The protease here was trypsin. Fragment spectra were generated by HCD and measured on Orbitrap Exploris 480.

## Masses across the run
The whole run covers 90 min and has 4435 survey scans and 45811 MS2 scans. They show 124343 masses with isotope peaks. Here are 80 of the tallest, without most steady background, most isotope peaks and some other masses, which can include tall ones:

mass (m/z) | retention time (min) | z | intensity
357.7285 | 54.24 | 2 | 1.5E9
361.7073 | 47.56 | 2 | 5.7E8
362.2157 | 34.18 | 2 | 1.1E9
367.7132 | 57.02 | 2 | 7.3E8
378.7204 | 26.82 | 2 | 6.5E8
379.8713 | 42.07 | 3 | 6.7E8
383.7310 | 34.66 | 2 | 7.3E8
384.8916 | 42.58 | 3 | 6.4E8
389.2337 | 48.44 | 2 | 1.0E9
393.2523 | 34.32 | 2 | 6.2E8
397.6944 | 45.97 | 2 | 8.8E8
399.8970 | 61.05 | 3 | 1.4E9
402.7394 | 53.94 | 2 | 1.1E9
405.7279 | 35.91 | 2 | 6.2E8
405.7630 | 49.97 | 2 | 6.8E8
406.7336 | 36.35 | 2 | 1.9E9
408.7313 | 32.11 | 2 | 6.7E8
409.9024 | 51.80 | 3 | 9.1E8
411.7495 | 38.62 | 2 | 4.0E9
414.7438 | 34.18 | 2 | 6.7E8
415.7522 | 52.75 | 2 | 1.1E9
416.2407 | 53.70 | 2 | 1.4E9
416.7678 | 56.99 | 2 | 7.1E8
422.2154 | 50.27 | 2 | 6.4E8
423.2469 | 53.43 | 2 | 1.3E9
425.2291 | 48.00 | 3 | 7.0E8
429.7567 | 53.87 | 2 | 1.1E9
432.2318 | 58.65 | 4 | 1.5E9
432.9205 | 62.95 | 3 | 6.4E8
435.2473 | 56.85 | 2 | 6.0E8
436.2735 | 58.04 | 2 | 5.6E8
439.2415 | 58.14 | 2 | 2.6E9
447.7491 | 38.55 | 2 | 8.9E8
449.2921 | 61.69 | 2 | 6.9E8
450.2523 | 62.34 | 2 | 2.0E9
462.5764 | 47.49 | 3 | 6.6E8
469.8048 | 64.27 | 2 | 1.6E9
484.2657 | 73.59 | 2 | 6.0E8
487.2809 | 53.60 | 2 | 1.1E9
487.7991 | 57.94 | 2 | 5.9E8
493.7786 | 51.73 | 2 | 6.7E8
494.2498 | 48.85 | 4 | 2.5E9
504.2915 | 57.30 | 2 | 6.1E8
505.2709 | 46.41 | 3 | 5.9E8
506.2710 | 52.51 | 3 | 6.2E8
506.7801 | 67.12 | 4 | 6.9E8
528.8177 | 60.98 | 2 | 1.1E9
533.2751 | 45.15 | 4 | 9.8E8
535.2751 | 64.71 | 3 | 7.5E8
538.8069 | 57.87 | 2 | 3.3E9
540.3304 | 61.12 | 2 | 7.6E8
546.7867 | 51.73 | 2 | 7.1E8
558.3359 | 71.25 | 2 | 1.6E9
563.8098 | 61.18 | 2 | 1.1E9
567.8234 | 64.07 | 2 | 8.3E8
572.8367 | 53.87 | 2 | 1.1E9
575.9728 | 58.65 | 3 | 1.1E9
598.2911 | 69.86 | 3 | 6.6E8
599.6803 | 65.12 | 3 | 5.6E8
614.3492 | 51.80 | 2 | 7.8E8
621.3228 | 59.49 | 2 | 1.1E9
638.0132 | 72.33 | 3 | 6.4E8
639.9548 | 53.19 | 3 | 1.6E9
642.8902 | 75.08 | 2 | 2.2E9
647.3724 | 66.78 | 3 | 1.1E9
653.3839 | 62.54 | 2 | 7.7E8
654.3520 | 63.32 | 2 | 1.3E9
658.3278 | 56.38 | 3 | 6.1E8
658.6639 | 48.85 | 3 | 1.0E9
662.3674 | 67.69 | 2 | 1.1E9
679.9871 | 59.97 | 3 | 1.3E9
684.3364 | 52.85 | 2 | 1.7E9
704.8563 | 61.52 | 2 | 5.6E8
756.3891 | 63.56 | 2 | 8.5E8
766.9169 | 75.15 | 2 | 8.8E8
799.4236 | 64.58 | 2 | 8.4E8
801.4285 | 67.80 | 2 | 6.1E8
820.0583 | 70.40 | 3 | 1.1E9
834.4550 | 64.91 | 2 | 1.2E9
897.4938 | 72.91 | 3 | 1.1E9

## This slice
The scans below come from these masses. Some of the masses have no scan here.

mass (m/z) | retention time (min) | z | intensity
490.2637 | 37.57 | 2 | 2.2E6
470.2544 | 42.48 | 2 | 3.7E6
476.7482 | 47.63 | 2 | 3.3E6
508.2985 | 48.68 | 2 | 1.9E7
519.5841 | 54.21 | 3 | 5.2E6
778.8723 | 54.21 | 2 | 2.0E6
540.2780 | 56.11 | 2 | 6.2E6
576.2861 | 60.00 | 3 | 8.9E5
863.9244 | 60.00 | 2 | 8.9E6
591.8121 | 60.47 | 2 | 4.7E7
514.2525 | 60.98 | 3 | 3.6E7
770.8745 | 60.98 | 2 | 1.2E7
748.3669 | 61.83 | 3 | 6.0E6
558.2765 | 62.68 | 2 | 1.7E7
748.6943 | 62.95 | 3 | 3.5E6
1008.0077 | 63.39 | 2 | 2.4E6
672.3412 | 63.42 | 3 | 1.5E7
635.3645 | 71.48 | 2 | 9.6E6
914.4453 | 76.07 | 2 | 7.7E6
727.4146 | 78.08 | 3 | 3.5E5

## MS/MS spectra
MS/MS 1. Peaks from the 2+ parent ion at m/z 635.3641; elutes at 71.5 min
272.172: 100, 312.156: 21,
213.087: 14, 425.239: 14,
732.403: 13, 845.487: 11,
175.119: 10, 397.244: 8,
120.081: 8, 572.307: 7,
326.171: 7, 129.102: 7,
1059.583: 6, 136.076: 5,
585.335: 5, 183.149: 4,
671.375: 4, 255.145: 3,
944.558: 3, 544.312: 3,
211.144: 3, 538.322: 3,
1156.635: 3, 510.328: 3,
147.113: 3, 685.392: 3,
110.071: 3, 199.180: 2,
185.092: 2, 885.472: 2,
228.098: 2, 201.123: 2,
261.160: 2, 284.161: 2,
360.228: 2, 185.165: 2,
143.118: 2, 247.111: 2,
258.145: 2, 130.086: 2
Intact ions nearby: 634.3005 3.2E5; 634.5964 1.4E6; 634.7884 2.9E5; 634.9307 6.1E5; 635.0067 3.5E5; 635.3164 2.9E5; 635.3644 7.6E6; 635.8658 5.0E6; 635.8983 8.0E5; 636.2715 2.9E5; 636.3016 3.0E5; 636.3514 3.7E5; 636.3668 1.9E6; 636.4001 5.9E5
Candidates, best first:
- IPDVLFVVDPR, high
Marked peaks:
| m/z | ion |
|---|---|
| 175.12 | y(1) |
| 272.17 | y(2) |
| 585.34 | y(5) |
| 732.40 | y(6) |
| 845.49 | y(7) |
| 944.56 | y(8) |
| 1059.58 | y(9) |
| 1156.64 | y(10) |
| 211.14 | b(2) |
| 326.17 | b(3) |
| 425.24 | b(4) |
| 538.32 | b(5) |
| 685.39 | b(6) |
| 255.15 | y(2)-NH3 |
| 183.15 | a(2) |
| 397.24 | a(4) |
| 510.33 | a(5) |
| 185.09 | PD-CO internal |
| 213.09 | PD internal |
| 261.16 | LF internal |
| 312.16 | PDV internal |
| 360.23 | VLF internal |
| 572.31 | PDVLF internal |
| 671.38 | PDVLFV internal |
| 120.08 | imm F |

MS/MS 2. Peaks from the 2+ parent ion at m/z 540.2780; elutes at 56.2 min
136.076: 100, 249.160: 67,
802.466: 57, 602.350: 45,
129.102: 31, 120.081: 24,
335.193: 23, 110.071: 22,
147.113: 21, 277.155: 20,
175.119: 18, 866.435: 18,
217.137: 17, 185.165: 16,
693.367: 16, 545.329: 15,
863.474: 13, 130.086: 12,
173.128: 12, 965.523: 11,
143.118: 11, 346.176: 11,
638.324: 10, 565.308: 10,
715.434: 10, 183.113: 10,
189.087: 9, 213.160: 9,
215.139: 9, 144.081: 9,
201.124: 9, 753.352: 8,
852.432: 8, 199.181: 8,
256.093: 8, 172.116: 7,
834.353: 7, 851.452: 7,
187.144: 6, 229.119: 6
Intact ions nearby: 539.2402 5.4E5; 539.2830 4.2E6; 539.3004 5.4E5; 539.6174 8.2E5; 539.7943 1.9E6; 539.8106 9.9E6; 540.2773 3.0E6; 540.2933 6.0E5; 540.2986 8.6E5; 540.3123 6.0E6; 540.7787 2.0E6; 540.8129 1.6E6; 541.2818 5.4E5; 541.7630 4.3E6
Candidates, best first:
- DTGIQNYLR, fairly high
Marked peaks:
| m/z | ion |
|---|---|
| 175.12 | y(1) |
| 565.31 | y(4) |
| 693.37 | y(5) |
| 863.47 | y(7) |
| 256.09 | b(3)-H2O |
| 189.09 | a(2) |
| 136.08 | imm Y |

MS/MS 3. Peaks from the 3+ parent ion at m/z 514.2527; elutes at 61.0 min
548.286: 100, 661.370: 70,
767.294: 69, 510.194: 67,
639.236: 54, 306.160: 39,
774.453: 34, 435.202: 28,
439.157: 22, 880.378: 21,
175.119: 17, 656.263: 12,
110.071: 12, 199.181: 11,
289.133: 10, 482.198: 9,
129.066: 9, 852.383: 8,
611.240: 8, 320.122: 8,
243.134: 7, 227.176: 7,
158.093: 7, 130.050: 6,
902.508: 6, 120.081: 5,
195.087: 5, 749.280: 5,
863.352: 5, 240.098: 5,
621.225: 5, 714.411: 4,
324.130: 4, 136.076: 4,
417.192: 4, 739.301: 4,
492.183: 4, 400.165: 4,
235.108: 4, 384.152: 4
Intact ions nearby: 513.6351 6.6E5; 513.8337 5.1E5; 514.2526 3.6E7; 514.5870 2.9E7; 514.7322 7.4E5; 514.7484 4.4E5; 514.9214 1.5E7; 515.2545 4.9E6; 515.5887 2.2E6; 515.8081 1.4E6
Candidates, best first:
- HGEDAEQLILEMR, high
Marked peaks:
| m/z | ion |
|---|---|
| 175.12 | y(1) |
| 306.16 | y(2) |
| 435.20 | y(3) |
| 548.29 | y(4) |
| 661.37 | y(5) |
| 774.45 | y(6) |
| 902.51 | y(7) |
| 195.09 | b(2) |
| 324.13 | b(3) |
| 439.16 | b(4) |
| 510.19 | b(5) |
| 639.24 | b(6) |
| 320.12 | b(6)++ |
| 767.29 | b(7) |
| 384.15 | b(7)++ |
| 880.38 | b(8) |
| 158.09 | y(1)-NH3 |
| 289.13 | y(2)-NH3 |
| 417.19 | y(3)-H2O |
| 492.18 | b(5)-H2O |
| 621.23 | b(6)-H2O |
| 749.28 | b(7)-H2O |
| 863.35 | b(8)-NH3 |
| 482.20 | a(5) |
| 611.24 | a(6) |
| 739.30 | a(7) |
| 852.38 | a(8) |
| 199.18 | LI-CO internal |
| 227.18 | LI internal |
| 243.13 | LE internal |
| 110.07 | imm H |

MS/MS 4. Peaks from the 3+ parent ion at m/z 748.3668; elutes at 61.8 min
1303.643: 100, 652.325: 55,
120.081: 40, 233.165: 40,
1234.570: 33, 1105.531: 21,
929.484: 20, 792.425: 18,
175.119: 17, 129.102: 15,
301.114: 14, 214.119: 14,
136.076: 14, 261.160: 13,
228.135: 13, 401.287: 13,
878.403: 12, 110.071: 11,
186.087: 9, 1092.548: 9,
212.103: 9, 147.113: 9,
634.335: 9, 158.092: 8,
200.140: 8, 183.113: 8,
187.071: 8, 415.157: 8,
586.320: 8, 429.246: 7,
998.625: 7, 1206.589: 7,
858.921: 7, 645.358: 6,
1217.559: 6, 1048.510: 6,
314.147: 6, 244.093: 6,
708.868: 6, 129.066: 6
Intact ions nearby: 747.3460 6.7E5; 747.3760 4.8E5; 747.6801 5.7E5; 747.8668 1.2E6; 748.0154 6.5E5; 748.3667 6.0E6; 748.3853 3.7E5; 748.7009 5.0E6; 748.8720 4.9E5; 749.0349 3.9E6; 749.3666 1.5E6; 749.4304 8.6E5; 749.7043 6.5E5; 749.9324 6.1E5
Candidates, best first:
- GAVNANGENIPNYHFEDLIR, high
Marked peaks:
| m/z | ion |
|---|---|
| 175.12 | y(1) |
| 401.29 | y(3) |
| 645.36 | y(5) |
| 792.43 | y(6) |
| 929.48 | y(7) |
| 1092.55 | y(8) |
| 1206.59 | y(9) |
| 1303.64 | y(10) |
| 652.33 | y(10)++ |
| 708.87 | y(11)++ |
| 858.92 | y(14)++ |
| 129.07 | b(2) |
| 228.14 | b(3) |
| 158.09 | y(1)-NH3 |
| 200.14 | a(3) |
| 186.09 | NA internal |
| 187.07 | GE internal |
| 212.10 | PN internal |
| 214.12 | VN internal |
| 244.09 | EN internal |
| 301.11 | NGE internal |
| 415.16 | NGEN internal |
| 110.07 | imm H |
| 120.08 | imm F |
| 136.08 | imm Y |
Likely also present: FIEGGLEDLC(cam)VSR [z=2] - b(2) 261.16, y(5) 634.34, y(7) 878.40, y(9) 1048.51, y(10) 1105.53, y(11) 1234.57

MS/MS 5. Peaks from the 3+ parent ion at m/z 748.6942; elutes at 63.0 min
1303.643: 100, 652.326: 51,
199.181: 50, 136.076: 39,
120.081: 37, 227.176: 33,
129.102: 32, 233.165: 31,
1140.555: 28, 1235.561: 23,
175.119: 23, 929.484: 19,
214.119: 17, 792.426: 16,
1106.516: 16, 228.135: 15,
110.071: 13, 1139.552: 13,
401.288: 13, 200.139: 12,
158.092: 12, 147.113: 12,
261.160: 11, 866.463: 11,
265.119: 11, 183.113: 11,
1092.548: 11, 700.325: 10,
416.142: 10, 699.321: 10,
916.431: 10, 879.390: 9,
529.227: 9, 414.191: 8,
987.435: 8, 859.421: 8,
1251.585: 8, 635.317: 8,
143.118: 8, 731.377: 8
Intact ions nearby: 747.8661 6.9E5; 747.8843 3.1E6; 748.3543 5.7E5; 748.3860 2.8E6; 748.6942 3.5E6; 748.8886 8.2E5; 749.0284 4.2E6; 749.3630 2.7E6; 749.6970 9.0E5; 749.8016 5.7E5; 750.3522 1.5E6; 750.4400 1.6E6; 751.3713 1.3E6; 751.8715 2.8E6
Candidates, best first:
- GAVNANGEN(deam)IPNYHFEDLIR, low
- GAVNAN(deam)GENIPNYHFEDLIR, very low
The doubt is over which residue is modified.
Marked peaks for the leading candidate:
| m/z | ion |
|---|---|
| 175.12 | y(1) |
| 401.29 | y(3) |
| 792.43 | y(6) |
| 929.48 | y(7) |
| 1092.55 | y(8) |
| 1303.64 | y(10) |
| 652.33 | y(10)++ |
| 859.42 | y(14)++ |
| 916.43 | y(15)++ |
| 228.14 | b(3) |
| 158.09 | y(1)-NH3 |
| 200.14 | a(3) |
| 199.18 | LI-CO internal |
| 214.12 | VN internal |
| 227.18 | LI internal |
| 416.14 | NGEN(deam) internal |
| 110.07 | imm H |
| 120.08 | imm F |
| 136.08 | imm Y |

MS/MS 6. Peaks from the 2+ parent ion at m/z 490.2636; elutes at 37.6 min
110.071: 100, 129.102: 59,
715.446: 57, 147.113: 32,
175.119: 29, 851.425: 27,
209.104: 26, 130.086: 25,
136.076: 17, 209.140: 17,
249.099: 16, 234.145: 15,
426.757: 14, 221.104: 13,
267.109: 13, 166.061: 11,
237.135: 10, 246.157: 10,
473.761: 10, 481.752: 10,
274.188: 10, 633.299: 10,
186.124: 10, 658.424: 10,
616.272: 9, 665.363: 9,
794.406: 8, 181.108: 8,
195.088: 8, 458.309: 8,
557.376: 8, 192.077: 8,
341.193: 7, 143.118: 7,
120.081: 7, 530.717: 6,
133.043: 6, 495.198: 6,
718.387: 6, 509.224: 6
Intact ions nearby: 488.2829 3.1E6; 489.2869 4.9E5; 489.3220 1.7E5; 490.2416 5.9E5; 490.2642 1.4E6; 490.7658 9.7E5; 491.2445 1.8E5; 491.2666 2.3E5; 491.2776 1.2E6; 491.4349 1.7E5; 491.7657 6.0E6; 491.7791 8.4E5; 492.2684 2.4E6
Candidates, best first:
- KGEFGNISK, high
Marked peaks:
| m/z | ion |
|---|---|
| 147.11 | y(1) |
| 234.15 | y(2) |
| 665.36 | y(6) |
| 794.41 | y(7) |
| 851.43 | y(8) |
| 186.12 | b(2) |
| 633.30 | b(6) |
| 129.10 | y(1)-H2O |
| 130.09 | y(1)-NH3 |
| 616.27 | b(6)-NH3 |
| 481.75 | p-NH3++ |
| 120.08 | imm F |

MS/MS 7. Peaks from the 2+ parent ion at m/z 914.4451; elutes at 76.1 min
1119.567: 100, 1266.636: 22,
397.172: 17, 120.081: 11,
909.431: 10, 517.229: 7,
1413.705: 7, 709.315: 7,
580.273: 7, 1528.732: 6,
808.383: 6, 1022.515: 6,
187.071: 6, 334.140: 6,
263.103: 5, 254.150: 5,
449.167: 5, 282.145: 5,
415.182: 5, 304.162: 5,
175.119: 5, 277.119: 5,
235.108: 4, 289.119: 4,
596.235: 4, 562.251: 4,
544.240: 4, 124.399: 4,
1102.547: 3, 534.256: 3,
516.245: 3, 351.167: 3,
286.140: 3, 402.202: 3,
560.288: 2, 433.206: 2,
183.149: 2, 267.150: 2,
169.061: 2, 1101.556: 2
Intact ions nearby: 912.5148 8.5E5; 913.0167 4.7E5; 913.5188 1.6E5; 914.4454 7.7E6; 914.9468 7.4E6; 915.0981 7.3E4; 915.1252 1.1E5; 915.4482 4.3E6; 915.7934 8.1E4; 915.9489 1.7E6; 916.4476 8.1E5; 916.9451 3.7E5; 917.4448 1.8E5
Candidates, best first:
- EGIDFFPLTVEFEER, high
Marked peaks:
| m/z | ion |
|---|---|
| 175.12 | y(1) |
| 304.16 | y(2) |
| 433.21 | y(3) |
| 580.27 | y(4) |
| 808.38 | y(6) |
| 909.43 | y(7) |
| 1022.52 | y(8) |
| 560.29 | y(9)++ |
| 1266.64 | y(10) |
| 1413.71 | y(11) |
| 1528.73 | y(12) |
| 187.07 | b(2) |
| 415.18 | b(4) |
| 562.25 | b(5) |
| 709.32 | b(6) |
| 1119.57 | b(10) |
| 1102.55 | y(9)-NH3 |
| 169.06 | b(2)-H2O |
| 282.15 | b(3)-H2O |
| 397.17 | b(4)-H2O |
| 544.24 | b(5)-H2O |
| 1101.56 | b(10)-H2O |
| 534.26 | a(5) |
| 235.11 | DF-CO internal |
| 263.10 | DF internal |
| 277.12 | EF internal |
| 286.14 | GID internal |
| 120.08 | imm F |

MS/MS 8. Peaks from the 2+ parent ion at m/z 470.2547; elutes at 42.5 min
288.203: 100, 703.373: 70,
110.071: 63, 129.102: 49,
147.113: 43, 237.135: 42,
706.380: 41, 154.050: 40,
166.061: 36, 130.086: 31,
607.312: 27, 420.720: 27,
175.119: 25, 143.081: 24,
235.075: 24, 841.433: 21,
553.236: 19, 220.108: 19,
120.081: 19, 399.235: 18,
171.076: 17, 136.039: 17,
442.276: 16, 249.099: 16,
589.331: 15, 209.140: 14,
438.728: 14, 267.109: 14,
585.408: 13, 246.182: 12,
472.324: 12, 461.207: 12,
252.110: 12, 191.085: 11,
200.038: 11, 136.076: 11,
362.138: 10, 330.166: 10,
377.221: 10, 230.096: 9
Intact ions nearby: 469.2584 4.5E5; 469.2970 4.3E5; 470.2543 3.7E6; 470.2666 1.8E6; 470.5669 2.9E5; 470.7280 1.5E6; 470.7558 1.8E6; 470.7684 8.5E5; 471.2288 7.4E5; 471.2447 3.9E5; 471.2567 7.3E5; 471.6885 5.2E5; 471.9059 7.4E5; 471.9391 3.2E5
Candidates, best first:
- VHNSVDIR, high
Marked peaks:
| m/z | ion |
|---|---|
| 175.12 | y(1) |
| 288.20 | y(2) |
| 589.33 | y(5) |
| 703.37 | y(6) |
| 420.72 | y(7)++ |
| 237.14 | b(2) |
| 209.14 | a(2) |
| 110.07 | imm H |

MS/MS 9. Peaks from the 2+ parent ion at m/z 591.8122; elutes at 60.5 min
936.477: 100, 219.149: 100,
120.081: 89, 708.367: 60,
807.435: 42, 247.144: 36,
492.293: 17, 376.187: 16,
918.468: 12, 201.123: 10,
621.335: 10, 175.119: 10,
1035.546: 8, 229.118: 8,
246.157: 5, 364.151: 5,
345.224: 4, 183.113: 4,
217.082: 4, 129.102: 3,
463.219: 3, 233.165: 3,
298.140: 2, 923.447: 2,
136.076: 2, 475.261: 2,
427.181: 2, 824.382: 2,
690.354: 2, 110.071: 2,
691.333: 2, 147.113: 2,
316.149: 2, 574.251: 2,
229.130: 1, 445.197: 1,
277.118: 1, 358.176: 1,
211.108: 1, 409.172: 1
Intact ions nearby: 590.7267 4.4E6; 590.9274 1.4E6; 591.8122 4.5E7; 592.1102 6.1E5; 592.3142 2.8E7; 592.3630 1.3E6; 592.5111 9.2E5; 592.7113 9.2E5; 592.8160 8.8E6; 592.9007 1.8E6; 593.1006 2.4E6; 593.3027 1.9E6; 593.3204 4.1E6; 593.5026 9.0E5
Candidates, best first:
- FVEVSEFVAR, high
Marked peaks:
| m/z | ion |
|---|---|
| 175.12 | y(1) |
| 246.16 | y(2) |
| 345.22 | y(3) |
| 492.29 | y(4) |
| 621.34 | y(5) |
| 708.37 | y(6) |
| 807.44 | y(7) |
| 936.48 | y(8) |
| 1035.55 | y(9) |
| 247.14 | b(2) |
| 376.19 | b(3) |
| 691.33 | b(6) |
| 690.35 | y(6)-H2O |
| 918.47 | y(8)-H2O |
| 229.13 | b(2)-H2O |
| 358.18 | b(3)-H2O |
| 219.15 | a(2) |
| 201.12 | VE-CO internal |
| 211.11 | VE-H2O internal |
| 217.08 | SE internal |
| 229.12 | VE internal |
| 277.12 | EF internal |
| 298.14 | EVS-H2O internal |
| 316.15 | EVS internal |
| 364.15 | SEF internal |
| 463.22 | VSEF internal |
| 120.08 | imm F |

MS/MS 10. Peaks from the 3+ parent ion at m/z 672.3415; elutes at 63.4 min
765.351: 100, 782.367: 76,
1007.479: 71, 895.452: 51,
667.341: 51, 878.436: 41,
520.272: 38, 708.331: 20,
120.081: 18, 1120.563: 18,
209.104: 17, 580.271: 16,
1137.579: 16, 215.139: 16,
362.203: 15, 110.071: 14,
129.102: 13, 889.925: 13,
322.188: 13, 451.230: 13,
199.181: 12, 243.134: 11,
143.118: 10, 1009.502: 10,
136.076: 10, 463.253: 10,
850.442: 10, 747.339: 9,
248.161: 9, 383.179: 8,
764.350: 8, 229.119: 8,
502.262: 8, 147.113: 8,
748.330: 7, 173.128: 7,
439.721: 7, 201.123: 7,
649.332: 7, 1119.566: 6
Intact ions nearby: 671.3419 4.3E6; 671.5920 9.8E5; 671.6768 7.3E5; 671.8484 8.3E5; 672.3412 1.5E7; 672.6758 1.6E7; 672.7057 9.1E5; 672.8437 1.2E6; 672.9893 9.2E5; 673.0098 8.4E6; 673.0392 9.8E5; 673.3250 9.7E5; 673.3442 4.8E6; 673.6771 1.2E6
Candidates, best first:
- AHLEEQGIEILDFGTNTK, high
Marked peaks:
| m/z | ion |
|---|---|
| 147.11 | y(1) |
| 248.16 | y(2) |
| 362.20 | y(3) |
| 463.25 | y(4) |
| 520.27 | y(5) |
| 667.34 | y(6) |
| 782.37 | y(7) |
| 895.45 | y(8) |
| 1137.58 | y(10) |
| 209.10 | b(2) |
| 322.19 | b(3) |
| 451.23 | b(4) |
| 580.27 | b(5) |
| 708.33 | b(6) |
| 765.35 | b(7) |
| 383.18 | b(7)++ |
| 878.44 | b(8) |
| 439.72 | b(8)++ |
| 1007.48 | b(9) |
| 1120.56 | b(10) |
| 129.10 | y(1)-H2O |
| 502.26 | y(5)-H2O |
| 649.33 | y(6)-H2O |
| 764.35 | y(7)-H2O |
| 1119.57 | y(10)-H2O |
| 747.34 | b(7)-H2O |
| 748.33 | b(7)-NH3 |
| 850.44 | a(8) |
| 201.12 | LD-CO internal |
| 215.14 | LE-CO internal |
| 229.12 | LD internal |
| 243.13 | LE internal |
| 110.07 | imm H |
| 120.08 | imm F |

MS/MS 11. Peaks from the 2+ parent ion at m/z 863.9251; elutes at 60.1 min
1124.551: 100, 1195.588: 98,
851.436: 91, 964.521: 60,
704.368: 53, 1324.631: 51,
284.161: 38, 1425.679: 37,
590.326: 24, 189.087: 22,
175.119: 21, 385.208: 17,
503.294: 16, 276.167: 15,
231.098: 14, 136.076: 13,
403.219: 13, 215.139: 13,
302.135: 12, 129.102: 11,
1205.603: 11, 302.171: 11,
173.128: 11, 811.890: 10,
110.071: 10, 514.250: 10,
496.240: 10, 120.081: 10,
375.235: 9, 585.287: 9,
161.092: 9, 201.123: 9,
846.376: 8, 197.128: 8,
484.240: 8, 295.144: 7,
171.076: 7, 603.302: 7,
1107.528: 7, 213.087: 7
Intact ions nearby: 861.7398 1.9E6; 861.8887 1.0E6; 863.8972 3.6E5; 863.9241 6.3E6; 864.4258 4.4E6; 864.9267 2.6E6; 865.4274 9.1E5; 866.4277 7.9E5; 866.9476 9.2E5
Candidates, best first:
- TSLTEAC(cam)LFNSGAVTR, high
Marked peaks:
| m/z | ion |
|---|---|
| 175.12 | y(1) |
| 276.17 | y(2) |
| 375.24 | y(3) |
| 503.29 | y(5) |
| 590.33 | y(6) |
| 704.37 | y(7) |
| 851.44 | y(8) |
| 964.52 | y(9) |
| 1124.55 | y(10) |
| 1195.59 | y(11) |
| 1324.63 | y(12) |
| 1425.68 | y(13) |
| 189.09 | b(2) |
| 302.17 | b(3) |
| 403.22 | b(4) |
| 603.30 | b(6) |
| 1107.53 | y(10)-NH3 |
| 171.08 | b(2)-H2O |
| 284.16 | b(3)-H2O |
| 385.21 | b(4)-H2O |
| 514.25 | b(5)-H2O |
| 585.29 | b(6)-H2O |
| 161.09 | a(2) |
| 173.13 | SL-CO internal |
| 197.13 | LT-H2O internal |
| 201.12 | SL internal |
| 213.09 | TE-H2O internal |
| 215.14 | LT internal |
| 231.10 | TE internal |
| 302.14 | TEA internal |
| 120.08 | imm F |

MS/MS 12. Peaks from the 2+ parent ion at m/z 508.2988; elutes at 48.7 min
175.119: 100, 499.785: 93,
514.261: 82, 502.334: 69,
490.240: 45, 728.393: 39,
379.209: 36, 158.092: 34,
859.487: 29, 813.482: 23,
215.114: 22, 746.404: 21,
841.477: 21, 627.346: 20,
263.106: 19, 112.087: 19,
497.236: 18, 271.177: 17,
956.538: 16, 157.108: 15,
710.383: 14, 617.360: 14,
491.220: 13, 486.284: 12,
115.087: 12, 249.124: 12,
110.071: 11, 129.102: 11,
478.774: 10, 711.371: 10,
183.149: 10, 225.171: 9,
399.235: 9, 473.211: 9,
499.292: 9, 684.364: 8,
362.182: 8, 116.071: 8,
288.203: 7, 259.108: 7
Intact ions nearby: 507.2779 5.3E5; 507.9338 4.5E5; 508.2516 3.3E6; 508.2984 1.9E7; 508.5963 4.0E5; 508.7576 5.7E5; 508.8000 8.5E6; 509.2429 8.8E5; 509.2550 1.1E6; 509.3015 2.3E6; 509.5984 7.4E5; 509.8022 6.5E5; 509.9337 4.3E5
Candidates, best first:
- RIEDLTLR, high
Marked peaks:
| m/z | ion |
|---|---|
| 175.12 | y(1) |
| 288.20 | y(2) |
| 502.33 | y(4) |
| 617.36 | y(5) |
| 746.40 | y(6) |
| 859.49 | y(7) |
| 399.24 | b(3) |
| 514.26 | b(4) |
| 627.35 | b(5) |
| 728.39 | b(6) |
| 841.48 | b(7) |
| 157.11 | y(1)-H2O |
| 158.09 | y(1)-NH3 |
| 271.18 | y(2)-NH3 |
| 497.24 | b(4)-NH3 |
| 249.12 | b(4)-NH3++ |
| 710.38 | b(6)-H2O |
| 711.37 | b(6)-NH3 |
| 813.48 | a(7) |
| 499.29 | p-H2O++ |
| 499.79 | p-NH3++ |
| 112.09 | imm R-NH3 |

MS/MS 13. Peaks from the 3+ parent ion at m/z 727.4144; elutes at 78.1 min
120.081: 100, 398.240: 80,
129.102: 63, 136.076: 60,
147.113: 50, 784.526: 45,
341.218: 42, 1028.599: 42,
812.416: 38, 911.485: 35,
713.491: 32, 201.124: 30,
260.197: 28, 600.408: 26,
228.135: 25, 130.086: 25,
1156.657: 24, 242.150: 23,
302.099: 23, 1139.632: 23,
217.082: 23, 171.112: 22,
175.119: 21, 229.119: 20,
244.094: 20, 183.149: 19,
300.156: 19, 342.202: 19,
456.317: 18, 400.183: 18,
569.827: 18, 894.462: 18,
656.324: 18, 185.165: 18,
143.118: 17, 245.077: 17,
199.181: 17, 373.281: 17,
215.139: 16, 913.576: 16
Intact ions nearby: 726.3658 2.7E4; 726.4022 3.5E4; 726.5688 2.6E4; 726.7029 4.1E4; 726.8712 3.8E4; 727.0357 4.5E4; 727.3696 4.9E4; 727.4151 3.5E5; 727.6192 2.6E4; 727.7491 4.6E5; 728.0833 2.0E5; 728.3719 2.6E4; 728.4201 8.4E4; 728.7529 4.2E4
Candidates, best first:
- IGNN(deam)LGLEVIQDEALNIIIK, low
- IGN(deam)NLGLEVIQDEALNIIIK, low
The doubt is over which residue is modified.
Marked peaks for the leading candidate:
| m/z | ion |
|---|---|
| 147.11 | y(1) |
| 260.20 | y(2) |
| 373.28 | y(3) |
| 600.41 | y(5) |
| 713.49 | y(6) |
| 784.53 | y(7) |
| 913.58 | y(8) |
| 1028.60 | y(9) |
| 1156.66 | y(10) |
| 171.11 | b(2) |
| 400.18 | b(4) |
| 812.42 | b(8) |
| 911.49 | b(9) |
| 129.10 | y(1)-H2O |
| 130.09 | y(1)-NH3 |
| 1139.63 | y(10)-NH3 |
| 569.83 | y(10)-H2O++ |
| 894.46 | b(9)-NH3 |
| 143.12 | a(2) |
| 201.12 | N(deam)L-CO internal |
| 217.08 | DE-CO internal |
| 228.14 | LN internal |
| 229.12 | N(deam)L internal |
| 242.15 | IQ internal |
| 244.09 | QD internal |
| 245.08 | DE internal |
| 300.16 | GLE internal |
| 341.22 | VIQ internal |
| 342.20 | LEV internal |

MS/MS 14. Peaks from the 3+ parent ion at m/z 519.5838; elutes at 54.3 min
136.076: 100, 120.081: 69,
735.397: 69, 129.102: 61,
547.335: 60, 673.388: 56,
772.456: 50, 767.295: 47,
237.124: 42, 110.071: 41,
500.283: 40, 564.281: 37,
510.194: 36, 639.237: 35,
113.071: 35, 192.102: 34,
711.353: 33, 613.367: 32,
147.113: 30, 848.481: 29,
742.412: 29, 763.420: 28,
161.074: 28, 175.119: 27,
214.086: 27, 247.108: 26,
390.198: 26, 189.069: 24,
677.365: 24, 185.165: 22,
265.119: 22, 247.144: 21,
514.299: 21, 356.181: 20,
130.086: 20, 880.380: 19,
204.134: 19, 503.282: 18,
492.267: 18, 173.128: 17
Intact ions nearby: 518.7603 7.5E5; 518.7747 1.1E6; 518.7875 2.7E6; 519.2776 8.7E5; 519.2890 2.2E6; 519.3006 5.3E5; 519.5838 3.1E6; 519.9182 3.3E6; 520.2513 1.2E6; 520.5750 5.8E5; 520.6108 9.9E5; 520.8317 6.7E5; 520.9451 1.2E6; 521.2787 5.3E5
Compared with scan 3, this peptide measures about 15.99 Da heavier. Recurring here: scan 3's b(5), b(6), b(7), b(8) and y(1). Shifted by that mass: scan 3's y(4) to 564.28, y(5) to 677.37.
Candidates, best first:
- HGEDAEQLILEM(ox)R, high
Marked peaks:
| m/z | ion |
|---|---|
| 175.12 | y(1) |
| 564.28 | y(4) |
| 677.37 | y(5) |
| 510.19 | b(5) |
| 639.24 | b(6) |
| 767.30 | b(7) |
| 880.38 | b(8) |
| 500.28 | y(4)-CH4SO |
| 613.37 | y(5)-CH4SO |
| 110.07 | imm H |
Likely also present: YTVGLIADGK [z=2] - y(1) 147.11, y(2) 204.13, b(2) 265.12, y(4) 390.20, y(5) 503.28, y(7) 673.39, y(8) 772.46

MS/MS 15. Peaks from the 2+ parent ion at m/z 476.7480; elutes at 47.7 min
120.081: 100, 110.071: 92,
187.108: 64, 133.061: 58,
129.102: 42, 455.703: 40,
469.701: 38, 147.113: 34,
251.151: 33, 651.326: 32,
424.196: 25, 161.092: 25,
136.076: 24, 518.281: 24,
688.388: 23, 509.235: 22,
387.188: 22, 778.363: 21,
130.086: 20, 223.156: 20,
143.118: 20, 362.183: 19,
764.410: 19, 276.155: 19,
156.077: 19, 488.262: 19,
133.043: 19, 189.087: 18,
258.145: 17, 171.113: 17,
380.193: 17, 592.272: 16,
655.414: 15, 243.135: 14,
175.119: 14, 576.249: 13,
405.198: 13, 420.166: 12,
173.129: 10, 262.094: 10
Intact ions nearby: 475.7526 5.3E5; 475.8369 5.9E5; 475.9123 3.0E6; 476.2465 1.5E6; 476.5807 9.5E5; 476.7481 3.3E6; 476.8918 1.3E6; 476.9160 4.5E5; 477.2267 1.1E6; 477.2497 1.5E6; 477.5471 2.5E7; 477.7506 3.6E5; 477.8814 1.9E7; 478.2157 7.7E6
Candidates, best first:
- TSLYFGHK, high
Marked peaks:
| m/z | ion |
|---|---|
| 147.11 | y(1) |
| 488.26 | y(4) |
| 651.33 | y(5) |
| 764.41 | y(6) |
| 189.09 | b(2) |
| 129.10 | y(1)-H2O |
| 130.09 | y(1)-NH3 |
| 161.09 | a(2) |
| 110.07 | imm H |
| 120.08 | imm F |
| 136.08 | imm Y |

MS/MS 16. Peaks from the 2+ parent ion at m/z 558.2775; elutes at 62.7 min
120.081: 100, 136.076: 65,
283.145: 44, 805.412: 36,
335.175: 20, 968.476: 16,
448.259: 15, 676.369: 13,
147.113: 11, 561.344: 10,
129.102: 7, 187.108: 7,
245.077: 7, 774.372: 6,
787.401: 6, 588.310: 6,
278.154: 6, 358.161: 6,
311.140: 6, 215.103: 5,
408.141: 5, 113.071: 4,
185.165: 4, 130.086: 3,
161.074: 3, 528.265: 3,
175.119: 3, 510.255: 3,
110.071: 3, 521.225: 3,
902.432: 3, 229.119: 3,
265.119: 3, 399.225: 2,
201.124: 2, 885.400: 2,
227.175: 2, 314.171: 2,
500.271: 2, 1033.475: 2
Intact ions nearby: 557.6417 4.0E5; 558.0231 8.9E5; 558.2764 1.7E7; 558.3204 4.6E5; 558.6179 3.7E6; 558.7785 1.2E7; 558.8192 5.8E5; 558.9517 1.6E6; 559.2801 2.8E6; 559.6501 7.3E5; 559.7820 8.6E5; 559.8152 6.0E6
Candidates, best first:
- FYEDILGMK, high
Marked peaks:
| m/z | ion |
|---|---|
| 147.11 | y(1) |
| 278.15 | y(2) |
| 335.18 | y(3) |
| 448.26 | y(4) |
| 561.34 | y(5) |
| 676.37 | y(6) |
| 805.41 | y(7) |
| 968.48 | y(8) |
| 311.14 | b(2) |
| 129.10 | y(1)-H2O |
| 130.09 | y(1)-NH3 |
| 787.40 | y(7)-H2O |
| 283.15 | a(2) |
| 201.12 | DI-CO internal |
| 227.18 | IL internal |
| 229.12 | DI internal |
| 245.08 | ED internal |
| 358.16 | EDI internal |
| 399.23 | DILG internal |
| 408.14 | YED internal |
| 521.23 | YEDI internal |
| 120.08 | imm F |
| 136.08 | imm Y |

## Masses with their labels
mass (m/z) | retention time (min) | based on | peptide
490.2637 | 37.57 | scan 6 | KGEFGNISK
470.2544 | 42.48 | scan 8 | VHNSVDIR
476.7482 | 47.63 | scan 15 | TSLYFGHK
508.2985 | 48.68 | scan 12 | RIEDLTLR
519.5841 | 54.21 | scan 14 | HGEDAEQLILEM(ox)R
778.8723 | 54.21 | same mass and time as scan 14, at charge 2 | HGEDAEQLILEM(ox)R
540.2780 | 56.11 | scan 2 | DTGIQNYLR
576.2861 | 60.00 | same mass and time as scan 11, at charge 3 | TSLTEAC(cam)LFNSGAVTR
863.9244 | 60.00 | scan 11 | TSLTEAC(cam)LFNSGAVTR
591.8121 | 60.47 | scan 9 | FVEVSEFVAR
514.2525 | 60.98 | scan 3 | HGEDAEQLILEMR
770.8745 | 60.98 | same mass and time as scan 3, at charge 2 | HGEDAEQLILEMR
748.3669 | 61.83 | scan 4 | GAVNANGENIPNYHFEDLIR
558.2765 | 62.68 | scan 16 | FYEDILGMK
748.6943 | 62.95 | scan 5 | GAVNANGEN(deam)IPNYHFEDLIR (site uncertain)
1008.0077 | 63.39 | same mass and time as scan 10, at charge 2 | AHLEEQGIEILDFGTNTK
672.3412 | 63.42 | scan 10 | AHLEEQGIEILDFGTNTK
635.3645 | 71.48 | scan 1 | IPDVLFVVDPR
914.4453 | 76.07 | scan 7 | EGIDFFPLTVEFEER
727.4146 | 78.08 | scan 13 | IGNN(deam)LGLEVIQDEALNIIIK (site uncertain)